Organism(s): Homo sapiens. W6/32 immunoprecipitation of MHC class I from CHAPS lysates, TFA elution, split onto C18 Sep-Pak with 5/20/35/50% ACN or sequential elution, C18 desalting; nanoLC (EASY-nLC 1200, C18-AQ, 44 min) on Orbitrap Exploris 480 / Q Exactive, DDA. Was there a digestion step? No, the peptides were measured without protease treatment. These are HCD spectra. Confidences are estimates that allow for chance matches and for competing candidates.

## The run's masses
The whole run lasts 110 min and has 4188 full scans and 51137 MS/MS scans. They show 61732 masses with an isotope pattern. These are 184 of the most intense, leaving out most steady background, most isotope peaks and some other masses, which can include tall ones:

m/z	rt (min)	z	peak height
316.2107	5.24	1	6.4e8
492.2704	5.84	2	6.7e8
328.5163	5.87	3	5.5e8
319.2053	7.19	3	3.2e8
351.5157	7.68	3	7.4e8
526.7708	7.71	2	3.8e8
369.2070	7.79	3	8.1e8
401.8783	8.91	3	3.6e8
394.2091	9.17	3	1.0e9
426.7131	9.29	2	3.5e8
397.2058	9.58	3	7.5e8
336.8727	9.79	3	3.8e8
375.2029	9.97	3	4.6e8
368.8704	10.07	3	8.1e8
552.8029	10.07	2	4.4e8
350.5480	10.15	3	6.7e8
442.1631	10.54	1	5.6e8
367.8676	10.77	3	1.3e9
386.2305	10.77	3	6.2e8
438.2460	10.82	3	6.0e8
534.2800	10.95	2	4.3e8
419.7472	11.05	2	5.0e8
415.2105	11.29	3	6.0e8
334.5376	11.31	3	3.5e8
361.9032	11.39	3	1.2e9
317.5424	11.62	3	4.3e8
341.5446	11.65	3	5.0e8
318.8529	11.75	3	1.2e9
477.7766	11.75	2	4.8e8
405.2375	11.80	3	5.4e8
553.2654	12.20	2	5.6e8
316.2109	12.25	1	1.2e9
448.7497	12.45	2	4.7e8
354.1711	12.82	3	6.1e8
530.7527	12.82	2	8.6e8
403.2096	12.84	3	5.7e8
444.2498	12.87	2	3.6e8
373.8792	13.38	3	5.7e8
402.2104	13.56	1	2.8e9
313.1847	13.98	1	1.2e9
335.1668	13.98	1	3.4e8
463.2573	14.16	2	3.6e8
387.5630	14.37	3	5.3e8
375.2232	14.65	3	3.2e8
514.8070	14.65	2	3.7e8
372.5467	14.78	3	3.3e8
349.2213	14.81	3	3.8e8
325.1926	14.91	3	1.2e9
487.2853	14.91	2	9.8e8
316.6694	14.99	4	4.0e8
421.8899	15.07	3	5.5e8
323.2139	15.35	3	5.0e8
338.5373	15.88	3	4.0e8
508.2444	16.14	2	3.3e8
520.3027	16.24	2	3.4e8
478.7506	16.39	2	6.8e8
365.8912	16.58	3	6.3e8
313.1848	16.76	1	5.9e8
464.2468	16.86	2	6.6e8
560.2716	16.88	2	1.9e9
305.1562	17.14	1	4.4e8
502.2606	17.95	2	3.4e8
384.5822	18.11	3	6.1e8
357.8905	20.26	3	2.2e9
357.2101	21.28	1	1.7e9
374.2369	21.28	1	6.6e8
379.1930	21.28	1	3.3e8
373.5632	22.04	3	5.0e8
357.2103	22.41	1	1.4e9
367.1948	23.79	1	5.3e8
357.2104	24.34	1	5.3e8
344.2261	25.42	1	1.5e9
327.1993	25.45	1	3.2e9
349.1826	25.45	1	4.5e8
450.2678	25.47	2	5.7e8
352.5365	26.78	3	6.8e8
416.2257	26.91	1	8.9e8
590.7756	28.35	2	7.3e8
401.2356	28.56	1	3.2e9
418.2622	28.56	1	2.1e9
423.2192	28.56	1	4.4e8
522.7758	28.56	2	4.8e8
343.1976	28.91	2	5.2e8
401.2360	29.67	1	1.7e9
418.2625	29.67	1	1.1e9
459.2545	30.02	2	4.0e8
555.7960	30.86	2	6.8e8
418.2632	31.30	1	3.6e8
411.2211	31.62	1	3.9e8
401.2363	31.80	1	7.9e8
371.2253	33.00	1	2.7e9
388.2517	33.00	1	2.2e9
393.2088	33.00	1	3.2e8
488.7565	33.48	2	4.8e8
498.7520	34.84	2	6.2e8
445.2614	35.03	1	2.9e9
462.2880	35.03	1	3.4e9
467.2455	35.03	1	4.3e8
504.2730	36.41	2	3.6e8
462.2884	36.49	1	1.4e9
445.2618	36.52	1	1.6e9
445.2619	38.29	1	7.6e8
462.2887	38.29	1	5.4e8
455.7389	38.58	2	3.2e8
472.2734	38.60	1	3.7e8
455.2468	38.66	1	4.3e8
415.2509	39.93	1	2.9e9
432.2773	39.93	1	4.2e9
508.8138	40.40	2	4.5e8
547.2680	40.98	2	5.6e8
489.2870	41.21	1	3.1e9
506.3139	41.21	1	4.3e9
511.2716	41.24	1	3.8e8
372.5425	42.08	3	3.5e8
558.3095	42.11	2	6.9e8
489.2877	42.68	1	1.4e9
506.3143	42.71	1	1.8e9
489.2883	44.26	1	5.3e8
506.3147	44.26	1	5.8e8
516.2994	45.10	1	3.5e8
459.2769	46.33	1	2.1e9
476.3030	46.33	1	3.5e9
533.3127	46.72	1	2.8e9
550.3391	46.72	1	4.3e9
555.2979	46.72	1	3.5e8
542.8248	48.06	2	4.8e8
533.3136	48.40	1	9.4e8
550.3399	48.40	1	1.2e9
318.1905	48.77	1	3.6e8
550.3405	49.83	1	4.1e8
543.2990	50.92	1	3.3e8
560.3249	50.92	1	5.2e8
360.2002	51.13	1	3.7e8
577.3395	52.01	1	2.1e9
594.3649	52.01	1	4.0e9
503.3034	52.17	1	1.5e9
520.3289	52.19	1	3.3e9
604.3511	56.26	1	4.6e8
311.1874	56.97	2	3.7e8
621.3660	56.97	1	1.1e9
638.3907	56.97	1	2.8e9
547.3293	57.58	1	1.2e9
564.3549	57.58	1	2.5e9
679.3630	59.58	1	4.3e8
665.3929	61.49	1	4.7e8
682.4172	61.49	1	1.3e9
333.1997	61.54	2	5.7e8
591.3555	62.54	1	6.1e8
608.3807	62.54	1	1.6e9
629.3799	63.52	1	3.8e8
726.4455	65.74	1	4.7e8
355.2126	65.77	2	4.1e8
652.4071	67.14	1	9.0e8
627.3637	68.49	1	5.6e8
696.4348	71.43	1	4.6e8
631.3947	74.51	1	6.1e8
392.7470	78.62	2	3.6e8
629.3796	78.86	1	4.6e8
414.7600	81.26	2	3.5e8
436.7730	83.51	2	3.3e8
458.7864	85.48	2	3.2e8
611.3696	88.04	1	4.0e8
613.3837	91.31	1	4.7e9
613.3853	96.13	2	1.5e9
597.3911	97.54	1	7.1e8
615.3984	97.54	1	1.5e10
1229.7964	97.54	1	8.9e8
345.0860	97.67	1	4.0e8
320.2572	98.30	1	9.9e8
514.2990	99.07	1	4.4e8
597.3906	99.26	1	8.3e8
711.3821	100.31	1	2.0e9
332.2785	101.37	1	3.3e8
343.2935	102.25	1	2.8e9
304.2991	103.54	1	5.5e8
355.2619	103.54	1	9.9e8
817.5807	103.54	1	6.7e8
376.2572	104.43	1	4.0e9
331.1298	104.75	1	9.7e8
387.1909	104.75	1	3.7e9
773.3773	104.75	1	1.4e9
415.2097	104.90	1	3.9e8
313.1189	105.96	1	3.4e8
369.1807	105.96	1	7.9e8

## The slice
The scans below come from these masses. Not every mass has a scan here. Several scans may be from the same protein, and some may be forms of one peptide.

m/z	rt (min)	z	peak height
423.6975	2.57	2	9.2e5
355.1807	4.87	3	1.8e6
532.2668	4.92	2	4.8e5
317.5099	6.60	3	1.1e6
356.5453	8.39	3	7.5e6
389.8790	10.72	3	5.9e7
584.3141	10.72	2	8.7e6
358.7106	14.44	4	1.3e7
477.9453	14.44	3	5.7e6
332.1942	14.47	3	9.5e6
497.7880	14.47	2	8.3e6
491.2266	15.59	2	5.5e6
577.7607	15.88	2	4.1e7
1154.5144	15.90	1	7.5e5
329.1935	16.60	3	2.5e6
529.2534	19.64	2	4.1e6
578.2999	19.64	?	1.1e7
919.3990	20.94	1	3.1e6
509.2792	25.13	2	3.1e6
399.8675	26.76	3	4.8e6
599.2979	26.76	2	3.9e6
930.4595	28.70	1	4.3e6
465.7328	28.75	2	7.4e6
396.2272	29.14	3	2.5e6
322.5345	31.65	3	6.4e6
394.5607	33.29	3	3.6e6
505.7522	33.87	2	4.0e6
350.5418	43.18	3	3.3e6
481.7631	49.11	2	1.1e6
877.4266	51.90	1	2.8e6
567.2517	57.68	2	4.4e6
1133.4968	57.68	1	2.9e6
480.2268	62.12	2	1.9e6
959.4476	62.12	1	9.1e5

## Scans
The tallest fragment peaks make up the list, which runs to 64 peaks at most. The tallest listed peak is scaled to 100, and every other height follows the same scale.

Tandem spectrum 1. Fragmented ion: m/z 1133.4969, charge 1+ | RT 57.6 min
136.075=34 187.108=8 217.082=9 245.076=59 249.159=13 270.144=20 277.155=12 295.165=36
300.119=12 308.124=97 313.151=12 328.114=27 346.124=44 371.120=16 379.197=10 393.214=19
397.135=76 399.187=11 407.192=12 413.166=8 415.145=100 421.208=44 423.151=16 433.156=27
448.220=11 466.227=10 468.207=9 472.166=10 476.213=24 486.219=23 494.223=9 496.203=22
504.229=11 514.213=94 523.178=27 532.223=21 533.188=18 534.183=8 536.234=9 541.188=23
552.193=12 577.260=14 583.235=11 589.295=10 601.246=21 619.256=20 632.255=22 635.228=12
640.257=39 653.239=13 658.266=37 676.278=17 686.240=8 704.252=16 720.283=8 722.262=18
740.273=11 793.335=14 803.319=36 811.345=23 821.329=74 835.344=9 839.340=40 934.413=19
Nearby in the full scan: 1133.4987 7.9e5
Best match: DETSVSGYIY (99%)
Protein: Regulator of nonsense transcripts 1 (UPF1, Q92900)
Assignments: imm Y 136.075; a2 217.082; b2 245.076; y2-H2O 277.155; y2 295.165; internal SGY 308.124; b3 346.124; internal VSGY 407.192; internal SGYI 421.208; b4 433.156; a5 504.229; b5-H2O 514.213; b5 532.223; b6-H2O 601.246; b6 619.256; b7-H2O 658.266; b7 676.278; a8 811.345; b8-H2O 821.329; b8 839.340; b9-H2O 934.413

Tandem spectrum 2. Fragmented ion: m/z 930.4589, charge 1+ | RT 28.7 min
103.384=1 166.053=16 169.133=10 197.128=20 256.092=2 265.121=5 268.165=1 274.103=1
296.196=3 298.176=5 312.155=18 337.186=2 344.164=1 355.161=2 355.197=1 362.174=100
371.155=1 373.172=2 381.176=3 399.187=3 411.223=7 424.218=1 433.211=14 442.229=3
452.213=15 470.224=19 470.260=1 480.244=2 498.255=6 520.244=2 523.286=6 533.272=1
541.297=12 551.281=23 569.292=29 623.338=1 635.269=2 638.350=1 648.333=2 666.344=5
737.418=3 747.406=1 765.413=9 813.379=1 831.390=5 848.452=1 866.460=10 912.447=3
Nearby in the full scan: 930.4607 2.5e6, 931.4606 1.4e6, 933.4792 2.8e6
Best match: VPVDSAPVM[+15.9949] (99%)
Protein: Protein Niban 1 (NIBAN1, Q9BZQ8)
Assignments: y1 166.053; a2 169.133; b2 197.128; internal DSA-H2O 256.092; y2 265.121; internal APV 268.165; internal DSA 274.103; b3 296.196; y3-CH4SO 298.176; internal PVD 312.155; y3-H2O 344.164; internal SAPV 355.197; y3 362.174; internal DSAP 371.155; internal VDSA 373.172; internal PVDS 399.187; b4 411.223; y4 433.211; internal PVDSA 470.224; a5 470.260; b5-H2O 480.244; b5 498.255; y5 520.244; a6 541.297; b6-H2O 551.281; b6 569.292; y6 635.269; a7 638.350; b7-H2O 648.333; b7 666.344; a8 737.418; b8-H2O 747.406; b8 765.413; y8-H2O 813.379; y8 831.390; precursor-CH4SO 866.460; precursor-H2O 912.447

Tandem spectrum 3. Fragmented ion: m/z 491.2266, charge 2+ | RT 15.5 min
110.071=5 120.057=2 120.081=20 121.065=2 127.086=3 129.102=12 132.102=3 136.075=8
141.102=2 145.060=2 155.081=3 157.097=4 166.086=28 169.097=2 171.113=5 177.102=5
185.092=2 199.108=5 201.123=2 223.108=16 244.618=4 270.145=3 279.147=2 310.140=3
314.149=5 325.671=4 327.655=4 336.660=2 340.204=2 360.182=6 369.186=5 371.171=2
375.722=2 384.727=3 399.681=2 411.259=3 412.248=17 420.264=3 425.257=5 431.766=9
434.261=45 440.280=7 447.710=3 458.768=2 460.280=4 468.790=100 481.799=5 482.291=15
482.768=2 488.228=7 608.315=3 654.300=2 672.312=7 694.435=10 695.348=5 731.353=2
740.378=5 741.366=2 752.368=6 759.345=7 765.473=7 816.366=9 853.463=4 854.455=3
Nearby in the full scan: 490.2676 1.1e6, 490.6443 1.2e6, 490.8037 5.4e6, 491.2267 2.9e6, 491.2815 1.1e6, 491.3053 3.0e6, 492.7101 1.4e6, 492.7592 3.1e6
Best match: SPRM[+15.9949]PSSGF (99%)
Protein: BRISC complex subunit Abraxas 2 (ABRAXAS2, Q15018)
Assignments: imm F 120.081; a2 157.097; y1 166.086; b2 185.092; y2 223.108; b4^2 244.618; y3 310.140; b6-H2O^2 327.655; b6^2 336.660; b7-H2O^2 371.171; b8-H2O^2 399.681; y8^2 447.710; b4 488.228; b6-CH4SO 608.315; b6-H2O 654.300; b6 672.312; b7-CH4SO 695.348; a7 731.353; b8-CH4SO 752.368; b7 759.345; b8 816.366

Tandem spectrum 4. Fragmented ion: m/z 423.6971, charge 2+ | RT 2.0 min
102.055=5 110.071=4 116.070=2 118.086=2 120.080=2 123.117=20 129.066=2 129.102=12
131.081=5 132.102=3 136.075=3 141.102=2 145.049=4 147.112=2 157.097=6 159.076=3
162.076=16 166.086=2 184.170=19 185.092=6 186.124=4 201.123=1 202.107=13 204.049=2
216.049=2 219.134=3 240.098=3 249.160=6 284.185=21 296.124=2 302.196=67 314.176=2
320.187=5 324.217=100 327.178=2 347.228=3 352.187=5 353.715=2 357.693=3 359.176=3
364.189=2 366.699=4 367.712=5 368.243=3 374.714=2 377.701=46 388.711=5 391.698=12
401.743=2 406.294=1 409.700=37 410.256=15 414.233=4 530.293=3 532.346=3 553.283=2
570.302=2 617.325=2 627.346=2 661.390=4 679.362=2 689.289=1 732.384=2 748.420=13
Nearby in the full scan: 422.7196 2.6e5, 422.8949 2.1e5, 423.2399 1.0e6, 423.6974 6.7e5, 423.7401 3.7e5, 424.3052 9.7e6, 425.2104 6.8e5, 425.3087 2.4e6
Best match: unassigned

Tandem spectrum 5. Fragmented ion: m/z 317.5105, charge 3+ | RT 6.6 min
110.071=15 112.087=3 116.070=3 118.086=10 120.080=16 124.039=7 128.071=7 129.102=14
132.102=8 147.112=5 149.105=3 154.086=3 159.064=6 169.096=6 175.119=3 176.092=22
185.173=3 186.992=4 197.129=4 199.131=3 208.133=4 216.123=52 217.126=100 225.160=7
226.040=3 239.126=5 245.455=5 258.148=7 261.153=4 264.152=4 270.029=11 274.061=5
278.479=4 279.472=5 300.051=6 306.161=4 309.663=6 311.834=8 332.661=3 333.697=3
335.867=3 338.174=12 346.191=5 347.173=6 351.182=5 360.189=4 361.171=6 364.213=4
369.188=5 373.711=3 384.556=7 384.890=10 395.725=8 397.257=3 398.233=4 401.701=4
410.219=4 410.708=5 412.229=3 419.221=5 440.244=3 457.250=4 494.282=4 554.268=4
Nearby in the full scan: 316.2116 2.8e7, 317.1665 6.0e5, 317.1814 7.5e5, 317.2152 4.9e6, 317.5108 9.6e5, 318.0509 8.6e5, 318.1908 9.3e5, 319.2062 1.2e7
Best match: PRDANHKL (55%)
Protein: Dynein axonemal heavy chain 11 (DNAH11, Q96DT5), if the peptide is right
Assignments: imm H 110.071; imm R-NH3 112.087; y1 132.102; b3-H2O^2 176.092; y3^2 199.131; precursor-NH3^3 311.834; b3 369.188; y3 397.257; b7-NH3^2 401.701; b7^2 410.219; b5 554.268

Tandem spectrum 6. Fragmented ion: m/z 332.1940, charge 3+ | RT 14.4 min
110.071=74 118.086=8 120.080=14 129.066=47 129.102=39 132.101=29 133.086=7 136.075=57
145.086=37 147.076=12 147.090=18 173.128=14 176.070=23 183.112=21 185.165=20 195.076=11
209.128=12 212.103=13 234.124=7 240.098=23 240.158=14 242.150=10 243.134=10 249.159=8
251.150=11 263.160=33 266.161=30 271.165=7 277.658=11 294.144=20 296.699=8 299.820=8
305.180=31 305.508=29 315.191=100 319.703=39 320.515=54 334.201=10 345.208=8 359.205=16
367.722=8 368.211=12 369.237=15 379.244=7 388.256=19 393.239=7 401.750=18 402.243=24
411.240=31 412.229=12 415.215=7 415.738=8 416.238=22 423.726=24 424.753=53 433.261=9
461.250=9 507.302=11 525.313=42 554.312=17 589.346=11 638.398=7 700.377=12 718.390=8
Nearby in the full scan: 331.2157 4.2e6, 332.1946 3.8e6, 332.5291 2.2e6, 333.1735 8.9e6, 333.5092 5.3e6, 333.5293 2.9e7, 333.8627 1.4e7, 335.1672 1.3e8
Best match: EQVLHKQL (99%)
Protein: BRISC complex subunit Abraxas 2 (ABRAXAS2, Q15018)
Assignments: imm H 110.071; y1 132.101; b2-H2O 240.098; y2-H2O 242.150; y2-NH3 243.134; y4^2 263.160; y5^2 319.703; b6-H2O^2 359.205; b6^2 368.211; y6^2 369.237; internal LHK 379.244; y3 388.256; b7-NH3^2 423.726; y7-NH3^2 424.753; y4-H2O 507.302; y4 525.313; y5 638.398; b6-NH3 718.390

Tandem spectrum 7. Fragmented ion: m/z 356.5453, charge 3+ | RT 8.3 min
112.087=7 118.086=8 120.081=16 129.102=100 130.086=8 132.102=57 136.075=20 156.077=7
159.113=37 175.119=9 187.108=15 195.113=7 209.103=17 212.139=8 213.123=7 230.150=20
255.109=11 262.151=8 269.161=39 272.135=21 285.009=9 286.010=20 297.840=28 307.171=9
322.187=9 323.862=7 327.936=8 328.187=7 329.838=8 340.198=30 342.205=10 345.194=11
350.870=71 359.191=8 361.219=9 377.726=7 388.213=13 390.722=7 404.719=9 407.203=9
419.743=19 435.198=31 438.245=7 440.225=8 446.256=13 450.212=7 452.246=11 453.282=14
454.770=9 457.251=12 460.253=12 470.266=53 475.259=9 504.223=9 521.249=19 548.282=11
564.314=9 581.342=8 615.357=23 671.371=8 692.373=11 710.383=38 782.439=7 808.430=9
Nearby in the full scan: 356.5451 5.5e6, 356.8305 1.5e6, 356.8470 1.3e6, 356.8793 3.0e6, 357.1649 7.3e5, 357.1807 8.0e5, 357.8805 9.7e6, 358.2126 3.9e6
Best match: KTKEQIAHL (99%)
Protein: Zinc fingers and homeoboxes protein 2 (ZHX2, Q9Y6X8)
Assignments: y1 132.102; b2-H2O 212.139; b2-NH3 213.123; b2 230.150; y2 269.161; y3-H2O 322.187; y3 340.198; precursor-NH3^3 350.870; internal TKE 359.191; y7^2 419.743; y4 453.282; b8-NH3^2 460.253; y8^2 470.266; y5-NH3 564.314; y5 581.342; y6-H2O 692.373; y6 710.383; b7-NH3 782.439

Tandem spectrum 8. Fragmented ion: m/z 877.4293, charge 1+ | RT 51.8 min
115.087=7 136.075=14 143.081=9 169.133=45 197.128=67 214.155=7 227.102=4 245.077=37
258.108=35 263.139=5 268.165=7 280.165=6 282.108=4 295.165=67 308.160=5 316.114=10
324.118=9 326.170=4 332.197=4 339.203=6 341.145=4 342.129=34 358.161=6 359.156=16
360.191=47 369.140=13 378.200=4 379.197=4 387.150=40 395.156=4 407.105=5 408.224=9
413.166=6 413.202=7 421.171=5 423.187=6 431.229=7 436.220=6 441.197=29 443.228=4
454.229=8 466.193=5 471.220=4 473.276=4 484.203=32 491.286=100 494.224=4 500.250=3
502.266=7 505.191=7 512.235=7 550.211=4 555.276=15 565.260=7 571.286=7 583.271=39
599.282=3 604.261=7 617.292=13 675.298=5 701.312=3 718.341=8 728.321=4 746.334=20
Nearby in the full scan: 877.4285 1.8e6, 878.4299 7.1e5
Best match: AADEPVYI (99%)
Protein: Heterogeneous nuclear ribonucleoprotein L-like (HNRNPLL, Q8WVV9)
Assignments: a2 115.087; imm Y 136.075; b2 143.081; internal PV-CO 169.133; internal PV 197.128; internal EP 227.102; internal DE 245.077; b3 258.108; internal VY 263.139; y2 295.165; internal EPV-H2O 308.160; internal ADE 316.114; internal DEP-H2O 324.118; internal EPV 326.170; internal DEP 342.129; a4 359.156; internal PVY 360.191; b4-H2O 369.140; b4 387.150; internal ADEP 413.166; internal DEPV 441.197; b5-H2O 466.193; y4-H2O 473.276; b5 484.203; y4 491.286; a6 555.276; b6-H2O 565.260; b6 583.271; a7 718.341; b7-H2O 728.321; b7 746.334

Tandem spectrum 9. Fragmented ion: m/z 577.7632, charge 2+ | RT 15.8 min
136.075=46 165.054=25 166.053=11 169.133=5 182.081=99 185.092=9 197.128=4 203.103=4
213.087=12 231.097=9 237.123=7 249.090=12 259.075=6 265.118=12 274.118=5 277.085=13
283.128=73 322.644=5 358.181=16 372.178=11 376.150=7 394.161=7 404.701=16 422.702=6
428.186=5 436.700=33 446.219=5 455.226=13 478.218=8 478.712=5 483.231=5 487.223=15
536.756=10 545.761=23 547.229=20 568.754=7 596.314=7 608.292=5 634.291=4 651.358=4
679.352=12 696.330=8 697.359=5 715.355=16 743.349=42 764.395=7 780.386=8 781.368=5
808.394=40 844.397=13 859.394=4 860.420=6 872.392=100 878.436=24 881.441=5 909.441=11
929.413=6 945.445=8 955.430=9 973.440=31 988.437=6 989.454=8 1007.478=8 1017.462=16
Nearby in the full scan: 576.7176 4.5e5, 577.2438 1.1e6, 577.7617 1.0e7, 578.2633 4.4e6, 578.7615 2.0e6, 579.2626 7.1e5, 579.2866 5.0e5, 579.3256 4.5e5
Best match: M[+15.9949]ENRPVETY (99%)
Protein: Serine/threonine-protein phosphatase 2A 55 kDa regulatory subunit B alpha isoform (PPP2R2A, P63151)
Assignments: imm Y 136.075; internal PV-CO 169.133; y1 182.081; internal PV 197.128; internal ET-CO 203.103; b2-CH4SO 213.087; internal ET 231.097; a2 249.090; b2-H2O 259.075; y2-H2O 265.118; b4^2 274.118; b2 277.085; y2 283.128; b5^2 322.644; b6^2 372.178; y3-H2O 394.161; b7-NH3^2 428.186; b7^2 436.700; b8-H2O^2 478.218; b8-NH3^2 478.712; b4-CH4SO 483.231; b8^2 487.223; precursor-CH4SO^2 545.761; b4 547.229; precursor-H2O^2 568.754; y5 608.292; b6-CH4SO 679.352; a6 715.355; b6 743.349; y6 764.395; b7-CH4SO 808.394; a7 844.397; y7-H2O 860.420; b7 872.392; y7 878.436; b8-CH4SO 909.441; a8 945.445; b8-H2O 955.430; b8 973.440; y8 1007.478

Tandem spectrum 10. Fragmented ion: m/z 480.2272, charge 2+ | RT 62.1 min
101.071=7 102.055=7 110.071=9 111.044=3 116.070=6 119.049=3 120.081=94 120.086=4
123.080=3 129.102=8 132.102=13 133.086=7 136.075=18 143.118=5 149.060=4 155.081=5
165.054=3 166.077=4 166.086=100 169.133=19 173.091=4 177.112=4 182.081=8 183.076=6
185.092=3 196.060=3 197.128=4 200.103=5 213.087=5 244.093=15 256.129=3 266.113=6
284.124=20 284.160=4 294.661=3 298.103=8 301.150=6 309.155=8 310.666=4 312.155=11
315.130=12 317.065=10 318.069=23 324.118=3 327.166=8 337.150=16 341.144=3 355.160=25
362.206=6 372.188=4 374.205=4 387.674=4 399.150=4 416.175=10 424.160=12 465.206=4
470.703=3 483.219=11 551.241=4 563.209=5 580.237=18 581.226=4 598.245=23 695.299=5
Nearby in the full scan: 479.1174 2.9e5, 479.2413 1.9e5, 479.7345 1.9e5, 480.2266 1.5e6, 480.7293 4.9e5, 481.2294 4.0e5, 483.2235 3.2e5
Best match: [-17.0265]-QATAQDPVF (99%)
Protein: Transformation/transcription domain-associated protein (TRRAP, Q9Y4A5)
Assignments: imm Q 101.071; imm F 120.081; a2 155.081; y1 166.086; internal PV-CO 169.133; internal AT 173.091; b2 183.076; internal DP-CO 185.092; internal PV 197.128; internal AQ 200.103; internal DP 213.087; internal QD 244.093; a3 256.129; b3-H2O 266.113; b3 284.124; internal TAQ 301.150; internal DPV 312.155; internal AQD 315.130; a4 327.166; b4-H2O 337.150; internal QDP 341.144; b4 355.160; y3 362.206; internal ATAQ 372.188; internal TAQD 416.175; b5-H2O 465.206; b5 483.219; b6-H2O 580.237; b6 598.245; b7 695.299

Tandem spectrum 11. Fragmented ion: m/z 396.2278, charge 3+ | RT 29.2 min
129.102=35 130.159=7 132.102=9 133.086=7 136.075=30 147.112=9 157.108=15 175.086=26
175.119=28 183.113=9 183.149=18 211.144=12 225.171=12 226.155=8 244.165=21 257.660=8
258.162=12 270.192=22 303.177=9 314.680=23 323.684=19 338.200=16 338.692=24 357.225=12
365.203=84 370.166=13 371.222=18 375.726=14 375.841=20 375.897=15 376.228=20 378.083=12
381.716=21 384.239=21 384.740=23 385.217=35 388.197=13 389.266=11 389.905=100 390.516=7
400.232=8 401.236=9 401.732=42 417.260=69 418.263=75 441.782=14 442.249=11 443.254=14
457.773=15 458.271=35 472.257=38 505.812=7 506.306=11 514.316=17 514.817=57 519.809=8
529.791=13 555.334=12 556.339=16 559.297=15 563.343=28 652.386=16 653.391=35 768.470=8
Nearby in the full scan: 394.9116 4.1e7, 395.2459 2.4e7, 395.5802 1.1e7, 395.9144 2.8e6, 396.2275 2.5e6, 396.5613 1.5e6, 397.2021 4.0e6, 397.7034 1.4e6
Best match: unassigned

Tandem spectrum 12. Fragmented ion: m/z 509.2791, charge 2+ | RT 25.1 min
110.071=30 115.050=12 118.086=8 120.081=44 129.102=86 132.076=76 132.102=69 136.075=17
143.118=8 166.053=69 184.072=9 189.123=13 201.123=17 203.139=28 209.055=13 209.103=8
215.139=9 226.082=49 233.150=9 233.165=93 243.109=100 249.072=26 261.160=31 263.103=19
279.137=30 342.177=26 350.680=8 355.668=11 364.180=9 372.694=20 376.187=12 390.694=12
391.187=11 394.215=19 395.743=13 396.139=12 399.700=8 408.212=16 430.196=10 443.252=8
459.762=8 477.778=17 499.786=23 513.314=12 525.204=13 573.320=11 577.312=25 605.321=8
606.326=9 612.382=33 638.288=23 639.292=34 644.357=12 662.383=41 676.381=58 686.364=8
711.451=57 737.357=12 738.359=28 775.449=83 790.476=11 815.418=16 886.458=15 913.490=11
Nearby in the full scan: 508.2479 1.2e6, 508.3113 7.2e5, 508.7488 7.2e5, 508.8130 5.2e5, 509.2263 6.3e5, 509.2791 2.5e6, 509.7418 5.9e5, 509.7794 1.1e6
Best match: NQVVRM[+15.9949]AAL (99%)
Protein: Acetyl-CoA carboxylase 1 (ACACA, Q13085)
Assignments: y1 132.102; y2 203.139; b2-NH3 226.082; b2 243.109; b3 342.177; b6-NH3^2 364.180; b6^2 372.694; b7-NH3^2 399.700; b7^2 408.212; y5-CH4SO 513.314; y5 577.312; y6-CH4SO 612.382; y6 676.381; y7-CH4SO 711.451; y7 775.449; b7 815.418; b8 886.458

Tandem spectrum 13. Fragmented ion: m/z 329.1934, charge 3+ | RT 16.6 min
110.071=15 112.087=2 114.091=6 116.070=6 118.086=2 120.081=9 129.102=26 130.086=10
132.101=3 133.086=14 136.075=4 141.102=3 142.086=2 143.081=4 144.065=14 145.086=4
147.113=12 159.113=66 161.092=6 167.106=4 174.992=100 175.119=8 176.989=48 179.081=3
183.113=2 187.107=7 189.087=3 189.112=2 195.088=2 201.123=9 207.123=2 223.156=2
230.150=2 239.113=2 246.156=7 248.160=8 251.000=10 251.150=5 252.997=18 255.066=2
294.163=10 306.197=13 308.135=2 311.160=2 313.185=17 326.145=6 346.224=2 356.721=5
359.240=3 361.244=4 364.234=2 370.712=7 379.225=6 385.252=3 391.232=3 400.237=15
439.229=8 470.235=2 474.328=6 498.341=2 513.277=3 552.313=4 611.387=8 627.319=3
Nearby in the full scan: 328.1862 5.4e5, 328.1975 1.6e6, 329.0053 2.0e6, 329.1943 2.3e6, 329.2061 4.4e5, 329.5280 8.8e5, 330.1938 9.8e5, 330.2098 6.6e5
Best match: SVSTHLITK (99%)
Protein: Zinc finger protein 619 (ZNF619, Q8N2I2)
Assignments: imm H 110.071; y2-NH3^2 116.070; y1-H2O 129.102; y1-NH3 130.086; y1 147.113; a2 159.113; b2 187.107; y2-H2O 230.150; y2 248.160; y5^2 306.197; internal STH-H2O 308.135; internal STH 326.145; y6^2 356.721; y3 361.244; internal HLI 364.234; y7-H2O^2 391.232; y7^2 400.237; internal STHL 439.229; y4 474.328; y5 611.387

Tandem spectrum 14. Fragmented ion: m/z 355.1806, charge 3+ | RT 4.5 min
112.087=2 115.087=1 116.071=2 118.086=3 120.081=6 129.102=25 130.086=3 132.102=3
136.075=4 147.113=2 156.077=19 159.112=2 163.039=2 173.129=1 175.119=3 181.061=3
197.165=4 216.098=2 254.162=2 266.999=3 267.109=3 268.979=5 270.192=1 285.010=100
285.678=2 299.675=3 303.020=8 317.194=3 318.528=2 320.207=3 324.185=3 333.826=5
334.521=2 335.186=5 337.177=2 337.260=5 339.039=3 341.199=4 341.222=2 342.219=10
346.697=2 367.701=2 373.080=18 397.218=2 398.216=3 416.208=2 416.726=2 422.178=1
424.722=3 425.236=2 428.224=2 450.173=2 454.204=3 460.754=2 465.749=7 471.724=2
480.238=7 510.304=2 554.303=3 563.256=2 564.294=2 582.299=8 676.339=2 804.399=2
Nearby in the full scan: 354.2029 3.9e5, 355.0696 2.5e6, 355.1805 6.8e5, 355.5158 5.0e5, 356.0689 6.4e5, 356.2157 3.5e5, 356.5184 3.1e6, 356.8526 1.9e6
Best match: SQNSHLLQH (90%)
Protein: Zinc finger protein 619 (ZNF619, Q8N2I2)
Assignments: y1 156.077; b2 216.098; y2-NH3 267.109; y5^2 324.185; y6^2 367.701; y3 397.218; y7-NH3^2 416.208; y7^2 424.722; y8-NH3^2 480.238; y4 510.304

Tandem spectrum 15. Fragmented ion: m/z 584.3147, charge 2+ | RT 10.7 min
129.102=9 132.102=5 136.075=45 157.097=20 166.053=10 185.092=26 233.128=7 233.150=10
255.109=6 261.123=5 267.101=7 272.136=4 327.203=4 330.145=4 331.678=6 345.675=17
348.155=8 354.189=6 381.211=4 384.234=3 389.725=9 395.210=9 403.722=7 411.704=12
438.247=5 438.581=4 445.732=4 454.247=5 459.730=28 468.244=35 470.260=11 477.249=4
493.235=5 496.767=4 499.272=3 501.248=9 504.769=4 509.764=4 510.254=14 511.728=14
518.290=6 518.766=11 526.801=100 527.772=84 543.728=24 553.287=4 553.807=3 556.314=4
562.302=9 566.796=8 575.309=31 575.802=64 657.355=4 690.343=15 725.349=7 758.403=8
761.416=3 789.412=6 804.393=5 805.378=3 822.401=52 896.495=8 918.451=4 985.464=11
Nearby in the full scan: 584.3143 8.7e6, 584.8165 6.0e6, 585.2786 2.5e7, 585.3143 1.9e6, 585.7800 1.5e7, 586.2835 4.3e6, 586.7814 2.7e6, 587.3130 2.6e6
Best match: DRARAHVETL (99%)
Protein: Apolipoprotein A-I (APOA1, P15497, Bos taurus), a common contaminant
Assignments: y1 132.102; y2 233.150; b2-NH3 255.109; b2 272.136; b6-NH3^2 345.675; b6^2 354.189; b7-NH3^2 395.210; b7^2 403.722; b8-NH3^2 459.730; b8^2 468.244; b4 499.272; b9-H2O^2 509.764; b9-NH3^2 510.254; y9-NH3^2 518.290; b9^2 518.766; y9^2 526.801; b5-NH3 553.287; precursor-H2O^2 575.309; precursor-NH3^2 575.802; b6-NH3 690.343; b7-NH3 789.412; y8 896.495; b8-NH3 918.451
Likely interfering peptide: SPYPTKTQTM[+15.9949] (2+, m/z 585.28): y1 166.053; b2 185.092; y2 267.101; b3 348.155; y6 725.349; y7 822.401; y8 985.464

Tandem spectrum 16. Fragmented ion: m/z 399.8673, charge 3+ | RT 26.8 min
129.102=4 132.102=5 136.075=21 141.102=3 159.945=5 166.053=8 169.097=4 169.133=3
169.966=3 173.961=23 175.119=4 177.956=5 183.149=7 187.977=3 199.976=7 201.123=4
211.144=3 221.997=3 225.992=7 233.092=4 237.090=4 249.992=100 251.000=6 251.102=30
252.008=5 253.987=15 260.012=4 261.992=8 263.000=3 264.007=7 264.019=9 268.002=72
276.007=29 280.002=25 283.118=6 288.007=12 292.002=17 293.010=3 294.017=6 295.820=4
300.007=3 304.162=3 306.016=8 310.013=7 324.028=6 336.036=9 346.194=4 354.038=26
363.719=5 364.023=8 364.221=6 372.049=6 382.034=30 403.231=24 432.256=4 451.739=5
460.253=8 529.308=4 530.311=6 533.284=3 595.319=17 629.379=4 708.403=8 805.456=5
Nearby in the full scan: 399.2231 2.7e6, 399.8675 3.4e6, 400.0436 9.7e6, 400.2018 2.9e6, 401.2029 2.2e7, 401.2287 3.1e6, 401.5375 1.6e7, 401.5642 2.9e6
Best match: DYNPLYKER (99%)
Protein: Probable ATP-dependent RNA helicase DDX23 (DDX23, Q9BUQ8)
Assignments: imm Y 136.075; y1 175.119; a2 251.102; y2 304.162; y5-NH3^2 346.194; y6^2 403.231; y3 432.256; y7-NH3^2 451.739; y7^2 460.253; y4 595.319; y5 708.403; y6 805.456

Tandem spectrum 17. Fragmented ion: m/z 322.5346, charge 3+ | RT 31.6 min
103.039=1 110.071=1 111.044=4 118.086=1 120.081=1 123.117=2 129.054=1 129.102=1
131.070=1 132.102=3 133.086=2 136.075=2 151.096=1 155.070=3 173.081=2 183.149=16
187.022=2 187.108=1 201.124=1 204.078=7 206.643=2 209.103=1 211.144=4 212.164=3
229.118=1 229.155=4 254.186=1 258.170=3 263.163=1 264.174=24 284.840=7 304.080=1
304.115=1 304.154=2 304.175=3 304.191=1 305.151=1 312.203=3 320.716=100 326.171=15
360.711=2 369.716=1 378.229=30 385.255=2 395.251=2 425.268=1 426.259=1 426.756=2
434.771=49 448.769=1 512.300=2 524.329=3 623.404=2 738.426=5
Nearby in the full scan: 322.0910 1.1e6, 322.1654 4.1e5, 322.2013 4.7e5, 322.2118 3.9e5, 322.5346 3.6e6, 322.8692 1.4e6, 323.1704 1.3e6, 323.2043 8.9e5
Best match: PIDVRRPL (99%)
Protein: Actin-related protein 3 (ACTR3, P61158) (or a close relative)
Assignments: y1 132.102; a2 183.149; internal ID-CO 201.124; b2 211.144; internal ID 229.118; y2 229.155; y5-NH3^2 312.203; y5^2 320.716; b3 326.171; b6-NH3^2 360.711; y6-NH3^2 369.716; y6^2 378.229; y3 385.255; y7-NH3^2 426.259; y7^2 434.771; y4-NH3 524.329; y5-NH3 623.404; y6-NH3 738.426

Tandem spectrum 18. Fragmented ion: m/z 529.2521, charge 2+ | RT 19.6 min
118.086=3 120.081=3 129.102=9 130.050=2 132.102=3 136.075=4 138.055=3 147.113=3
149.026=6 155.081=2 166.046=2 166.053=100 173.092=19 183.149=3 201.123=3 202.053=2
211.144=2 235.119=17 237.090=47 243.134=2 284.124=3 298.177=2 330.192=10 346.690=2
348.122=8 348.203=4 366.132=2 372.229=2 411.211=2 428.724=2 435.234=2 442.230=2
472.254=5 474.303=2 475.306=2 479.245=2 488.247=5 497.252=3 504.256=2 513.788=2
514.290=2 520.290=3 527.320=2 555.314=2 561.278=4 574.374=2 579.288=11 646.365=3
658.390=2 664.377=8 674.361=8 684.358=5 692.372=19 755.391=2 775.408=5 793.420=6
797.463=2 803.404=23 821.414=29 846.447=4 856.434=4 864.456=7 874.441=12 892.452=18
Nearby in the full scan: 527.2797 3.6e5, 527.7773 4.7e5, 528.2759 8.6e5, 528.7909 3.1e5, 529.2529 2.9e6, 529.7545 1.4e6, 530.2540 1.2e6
Best match: HPISSGLEAM[+15.9949] (99%)
Protein: E3 ubiquitin-protein ligase CBL (CBL, P22681)
Assignments: y1 166.053; y2-CH4SO 173.092; internal PI-CO 183.149; internal IS 201.123; internal PI 211.144; b2 235.119; y2 237.090; internal LE 243.134; internal PIS 298.177; b3-H2O 330.192; b7^2 346.690; y3-H2O 348.122; b3 348.203; y3 366.132; b8^2 411.211; b4 435.234; internal PISSG 442.230; precursor-CH4SO^2 497.252; b5-H2O 504.256; internal PISSGL 555.314; b6-H2O 561.278; b6 579.288; a7 664.377; b7-H2O 674.361; b7 692.372; a8 793.420; b8-H2O 803.404; b8 821.414; a9 864.456; b9-H2O 874.441; b9 892.452

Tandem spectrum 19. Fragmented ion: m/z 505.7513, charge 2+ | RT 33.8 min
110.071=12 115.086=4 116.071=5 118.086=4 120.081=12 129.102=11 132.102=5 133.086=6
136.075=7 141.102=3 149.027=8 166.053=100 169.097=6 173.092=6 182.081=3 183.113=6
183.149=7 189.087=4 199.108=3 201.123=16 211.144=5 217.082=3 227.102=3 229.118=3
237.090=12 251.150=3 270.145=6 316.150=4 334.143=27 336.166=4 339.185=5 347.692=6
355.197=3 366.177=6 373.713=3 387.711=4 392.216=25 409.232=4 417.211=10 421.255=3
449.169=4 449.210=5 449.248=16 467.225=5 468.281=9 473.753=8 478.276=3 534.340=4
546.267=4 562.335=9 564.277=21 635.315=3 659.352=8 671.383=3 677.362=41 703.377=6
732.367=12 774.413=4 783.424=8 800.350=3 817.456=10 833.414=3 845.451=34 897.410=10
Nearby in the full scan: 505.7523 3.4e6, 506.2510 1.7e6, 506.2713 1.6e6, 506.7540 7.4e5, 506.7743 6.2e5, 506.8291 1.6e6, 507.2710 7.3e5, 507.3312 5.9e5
Best match: LPTHLDPAM[+15.9949] (99%)
Protein: Nuclear receptor corepressor 1 (NCOR1, O75376)
Assignments: imm H 110.071; internal PA-CO 141.102; y1 166.053; internal PA 169.097; y2-CH4SO 173.092; a2 183.149; internal PT 199.108; internal LD-CO 201.123; b2 211.144; internal LD 229.118; y2 237.090; internal HL 251.150; y3-CH4SO 270.145; y3 334.143; internal PTH 336.166; b6^2 339.185; internal HLD 366.177; b7^2 387.711; y8-CH4SO^2 417.211; a4 421.255; y4 449.169; y8^2 449.210; b4 449.248; internal THLD 467.225; precursor-CH4SO^2 473.753; a5 534.340; b5 562.335; internal PTHLD 564.277; y6-CH4SO 635.315; b6-H2O 659.352; b6 677.362; b7 774.413; a8 817.456; y8-CH4SO 833.414; b8 845.451; y8 897.410

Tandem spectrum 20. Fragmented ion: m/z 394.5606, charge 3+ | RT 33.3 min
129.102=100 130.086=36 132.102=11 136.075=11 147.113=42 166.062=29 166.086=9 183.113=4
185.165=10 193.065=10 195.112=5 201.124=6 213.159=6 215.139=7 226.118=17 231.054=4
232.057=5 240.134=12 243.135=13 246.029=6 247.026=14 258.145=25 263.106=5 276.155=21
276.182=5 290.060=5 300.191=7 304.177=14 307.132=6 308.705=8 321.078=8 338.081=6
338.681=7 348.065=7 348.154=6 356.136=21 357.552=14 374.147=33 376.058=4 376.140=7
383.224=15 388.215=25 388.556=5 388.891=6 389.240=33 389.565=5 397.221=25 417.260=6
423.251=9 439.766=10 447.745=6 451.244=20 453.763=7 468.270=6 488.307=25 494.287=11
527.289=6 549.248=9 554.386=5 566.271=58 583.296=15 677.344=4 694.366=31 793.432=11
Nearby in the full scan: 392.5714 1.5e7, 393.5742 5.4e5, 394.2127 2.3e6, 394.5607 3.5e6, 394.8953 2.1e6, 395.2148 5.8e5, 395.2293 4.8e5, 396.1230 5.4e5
Best match: RFFDKVIEK (99%)
Protein: Rab-like protein 3 (RABL3, Q5HYI8)
Assignments: y1-H2O 129.102; y1-NH3 130.086; y1 147.113; internal VI-CO 185.165; internal VI 213.159; internal IE-CO 215.139; internal IE 243.135; y2-H2O 258.145; y2 276.155; a2 276.182; y5-NH3^2 300.191; b2 304.177; y5^2 308.705; b5-H2O^2 338.681; b6-H2O^2 388.215; precursor-H2O^3 388.556; precursor-H2O^3+i 388.891; y3 389.240; b6^2 397.221; a3 423.251; b3 451.244; b7^2 453.763; y4 488.307; b4-NH3 549.248; b4 566.271; b5-NH3 677.344; b5 694.366; b6 793.432

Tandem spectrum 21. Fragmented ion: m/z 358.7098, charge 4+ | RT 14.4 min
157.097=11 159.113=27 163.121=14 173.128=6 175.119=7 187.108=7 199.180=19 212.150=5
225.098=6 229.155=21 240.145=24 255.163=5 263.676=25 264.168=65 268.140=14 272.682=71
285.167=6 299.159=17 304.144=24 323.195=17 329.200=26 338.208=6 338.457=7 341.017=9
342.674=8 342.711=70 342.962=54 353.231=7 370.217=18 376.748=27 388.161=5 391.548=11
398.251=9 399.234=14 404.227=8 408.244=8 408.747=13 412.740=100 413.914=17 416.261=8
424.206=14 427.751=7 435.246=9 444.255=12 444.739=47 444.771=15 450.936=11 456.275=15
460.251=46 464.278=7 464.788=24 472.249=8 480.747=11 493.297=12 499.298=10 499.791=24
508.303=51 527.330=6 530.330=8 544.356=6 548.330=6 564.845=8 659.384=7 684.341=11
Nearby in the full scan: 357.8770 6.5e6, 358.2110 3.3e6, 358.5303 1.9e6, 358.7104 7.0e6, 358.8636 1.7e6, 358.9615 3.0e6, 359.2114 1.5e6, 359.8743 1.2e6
Best match: RM[+15.9949]LSLRDQRLK (99%)
Protein: rRNA-processing protein FCF1 homolog (FCF1, Q9Y324)
Assignments: b2-CH4SO 240.145; y4-NH3^2 264.168; y4^2 272.682; b2 304.144; precursor-CH4SO^4 342.711; precursor-CH4SO^4+i 342.962; b3-CH4SO 353.231; b9^3 391.548; internal QRL 398.251; y6^2 408.244; b7^2 444.739; y7-NH3^2 456.275; y7^2 464.788; internal SLRD 472.249; y8-H2O^2 499.298; y8-NH3^2 499.791; y8^2 508.303; y4-NH3 527.330; y4 544.356; y9^2 564.845; y5 659.384

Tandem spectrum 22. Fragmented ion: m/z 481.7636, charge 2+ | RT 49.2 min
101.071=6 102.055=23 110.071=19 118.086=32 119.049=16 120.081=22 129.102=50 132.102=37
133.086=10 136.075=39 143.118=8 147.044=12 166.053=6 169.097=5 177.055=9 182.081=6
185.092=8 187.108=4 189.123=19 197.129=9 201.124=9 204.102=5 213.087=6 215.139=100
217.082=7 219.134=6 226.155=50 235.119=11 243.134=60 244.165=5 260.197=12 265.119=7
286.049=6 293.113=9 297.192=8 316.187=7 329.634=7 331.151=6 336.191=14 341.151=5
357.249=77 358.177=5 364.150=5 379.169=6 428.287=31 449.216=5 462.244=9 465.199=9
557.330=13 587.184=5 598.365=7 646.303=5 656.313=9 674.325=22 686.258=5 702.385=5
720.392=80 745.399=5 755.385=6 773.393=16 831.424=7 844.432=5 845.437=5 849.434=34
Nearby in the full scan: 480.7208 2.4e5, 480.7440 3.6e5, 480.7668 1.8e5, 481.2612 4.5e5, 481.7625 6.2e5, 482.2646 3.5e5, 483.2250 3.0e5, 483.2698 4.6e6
Best match: LEYEAPKL (99%)
Protein: DNA (cytosine-5)-methyltransferase 3B (DNMT3B, Q9UBC3)
Assignments: imm E 102.055; y1 132.102; imm Y 136.075; internal AP 169.097; a2 215.139; internal PK 226.155; b2 243.134; y2 260.197; internal EY-CO 265.119; internal EY 293.113; internal APK 297.192; y3 357.249; internal YEA 364.150; y4 428.287; y5 557.330; y6-H2O 702.385; y6 720.392; b7 831.424; y7 849.434

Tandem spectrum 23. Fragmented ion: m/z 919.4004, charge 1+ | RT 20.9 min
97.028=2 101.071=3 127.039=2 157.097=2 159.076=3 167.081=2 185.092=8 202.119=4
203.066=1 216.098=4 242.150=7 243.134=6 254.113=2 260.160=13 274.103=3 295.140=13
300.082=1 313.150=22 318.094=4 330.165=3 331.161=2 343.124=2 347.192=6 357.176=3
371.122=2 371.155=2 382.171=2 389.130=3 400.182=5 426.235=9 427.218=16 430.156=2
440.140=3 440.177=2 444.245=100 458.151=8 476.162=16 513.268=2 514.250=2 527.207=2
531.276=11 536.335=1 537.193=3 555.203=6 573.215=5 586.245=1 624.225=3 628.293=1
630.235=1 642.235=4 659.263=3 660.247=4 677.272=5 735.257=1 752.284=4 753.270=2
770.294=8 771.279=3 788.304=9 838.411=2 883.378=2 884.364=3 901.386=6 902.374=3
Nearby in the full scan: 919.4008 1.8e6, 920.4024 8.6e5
Best match: SADDSPSQL (99%)
Protein: Forkhead box protein O3 (FOXO3, O43524)
Assignments: imm Q 101.071; internal SP-CO 157.097; b2 159.076; internal SP-H2O 167.081; internal SP 185.092; internal DS 203.066; internal SQ 216.098; y2-H2O 242.150; y2 260.160; b3 274.103; internal PSQ-H2O 295.140; internal DDS-H2O 300.082; internal PSQ 313.150; internal DDS 318.094; y3 347.192; b4-H2O 371.122; b4 389.130; internal SPSQ 400.182; y4-H2O 426.235; y4-NH3 427.218; y4 444.245; b5-H2O 458.151; b5 476.162; y5-H2O 513.268; y5-NH3 514.250; y5 531.276; b6-H2O 555.203; b6 573.215; y6-H2O 628.293; b7-H2O 642.235; b7 660.247; b8-H2O 770.294; b8-NH3 771.279; b8 788.304; precursor-H2O 901.386; precursor-NH3 902.374

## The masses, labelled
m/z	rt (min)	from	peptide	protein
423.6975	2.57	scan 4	no label	-
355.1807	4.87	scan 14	SQNSHLLQH	ZNF619
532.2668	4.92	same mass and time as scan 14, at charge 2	SQNSHLLQH	ZNF619
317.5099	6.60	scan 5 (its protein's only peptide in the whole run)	PRDANHKL (uncertain)	DNAH11, if the peptide is right (rests on one peptide)
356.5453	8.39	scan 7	KTKEQIAHL	ZHX2
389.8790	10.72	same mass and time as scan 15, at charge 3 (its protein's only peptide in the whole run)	DRARAHVETL	APOA1 of Bos taurus, a contaminant (rests on one peptide)
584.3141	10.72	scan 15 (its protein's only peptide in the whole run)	DRARAHVETL	APOA1 of Bos taurus, a contaminant (rests on one peptide)
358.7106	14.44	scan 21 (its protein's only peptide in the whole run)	RM[+15.9949]LSLRDQRLK	FCF1 (rests on one peptide)
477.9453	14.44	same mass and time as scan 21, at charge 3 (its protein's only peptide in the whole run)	RM[+15.9949]LSLRDQRLK	FCF1 (rests on one peptide)
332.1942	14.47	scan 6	EQVLHKQL	ABRAXAS2
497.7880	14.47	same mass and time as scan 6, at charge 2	EQVLHKQL	ABRAXAS2
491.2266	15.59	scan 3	SPRM[+15.9949]PSSGF	ABRAXAS2
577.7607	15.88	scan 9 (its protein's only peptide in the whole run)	M[+15.9949]ENRPVETY	PPP2R2A (rests on one peptide)
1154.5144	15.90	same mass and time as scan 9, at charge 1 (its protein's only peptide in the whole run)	M[+15.9949]ENRPVETY	PPP2R2A (rests on one peptide)
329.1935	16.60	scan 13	SVSTHLITK	ZNF619
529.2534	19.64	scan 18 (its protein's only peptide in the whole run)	HPISSGLEAM[+15.9949]	CBL (rests on one peptide)
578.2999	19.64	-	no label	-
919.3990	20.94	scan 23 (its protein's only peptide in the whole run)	SADDSPSQL	FOXO3 (rests on one peptide)
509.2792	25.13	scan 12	NQVVRM[+15.9949]AAL	ACACA
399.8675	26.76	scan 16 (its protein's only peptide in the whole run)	DYNPLYKER	DDX23 (rests on one peptide)
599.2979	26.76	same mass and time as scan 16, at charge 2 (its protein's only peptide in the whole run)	DYNPLYKER	DDX23 (rests on one peptide)
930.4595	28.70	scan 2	VPVDSAPVM[+15.9949]	NIBAN1
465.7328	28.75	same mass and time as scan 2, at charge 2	VPVDSAPVM[+15.9949]	NIBAN1
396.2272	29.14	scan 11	no label	-
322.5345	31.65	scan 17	PIDVRRPL	ACTR3 (or a close relative)
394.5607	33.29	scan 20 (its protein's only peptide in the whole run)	RFFDKVIEK	RABL3 (rests on one peptide)
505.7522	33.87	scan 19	LPTHLDPAM[+15.9949]	NCOR1
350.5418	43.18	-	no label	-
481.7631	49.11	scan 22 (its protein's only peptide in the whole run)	LEYEAPKL	DNMT3B (rests on one peptide)
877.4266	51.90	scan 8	AADEPVYI	HNRNPLL
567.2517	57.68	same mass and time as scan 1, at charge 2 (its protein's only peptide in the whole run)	DETSVSGYIY	UPF1 (rests on one peptide)
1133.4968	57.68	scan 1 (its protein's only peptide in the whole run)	DETSVSGYIY	UPF1 (rests on one peptide)
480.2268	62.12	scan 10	[-17.0265]-QATAQDPVF	TRRAP
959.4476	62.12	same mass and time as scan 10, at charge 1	[-17.0265]-QATAQDPVF	TRRAP

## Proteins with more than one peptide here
- Scans 3 and 6: 2 peptides of BRISC complex subunit Abraxas 2 (ABRAXAS2, Q15018). These scans cover residues 109-116 and 280-288 of its 415 residues.
- Scans 13 and 14: 2 peptides of Zinc finger protein 619 (ZNF619, Q8N2I2). These scans cover residues 170-178 and 254-262 of its 560 residues.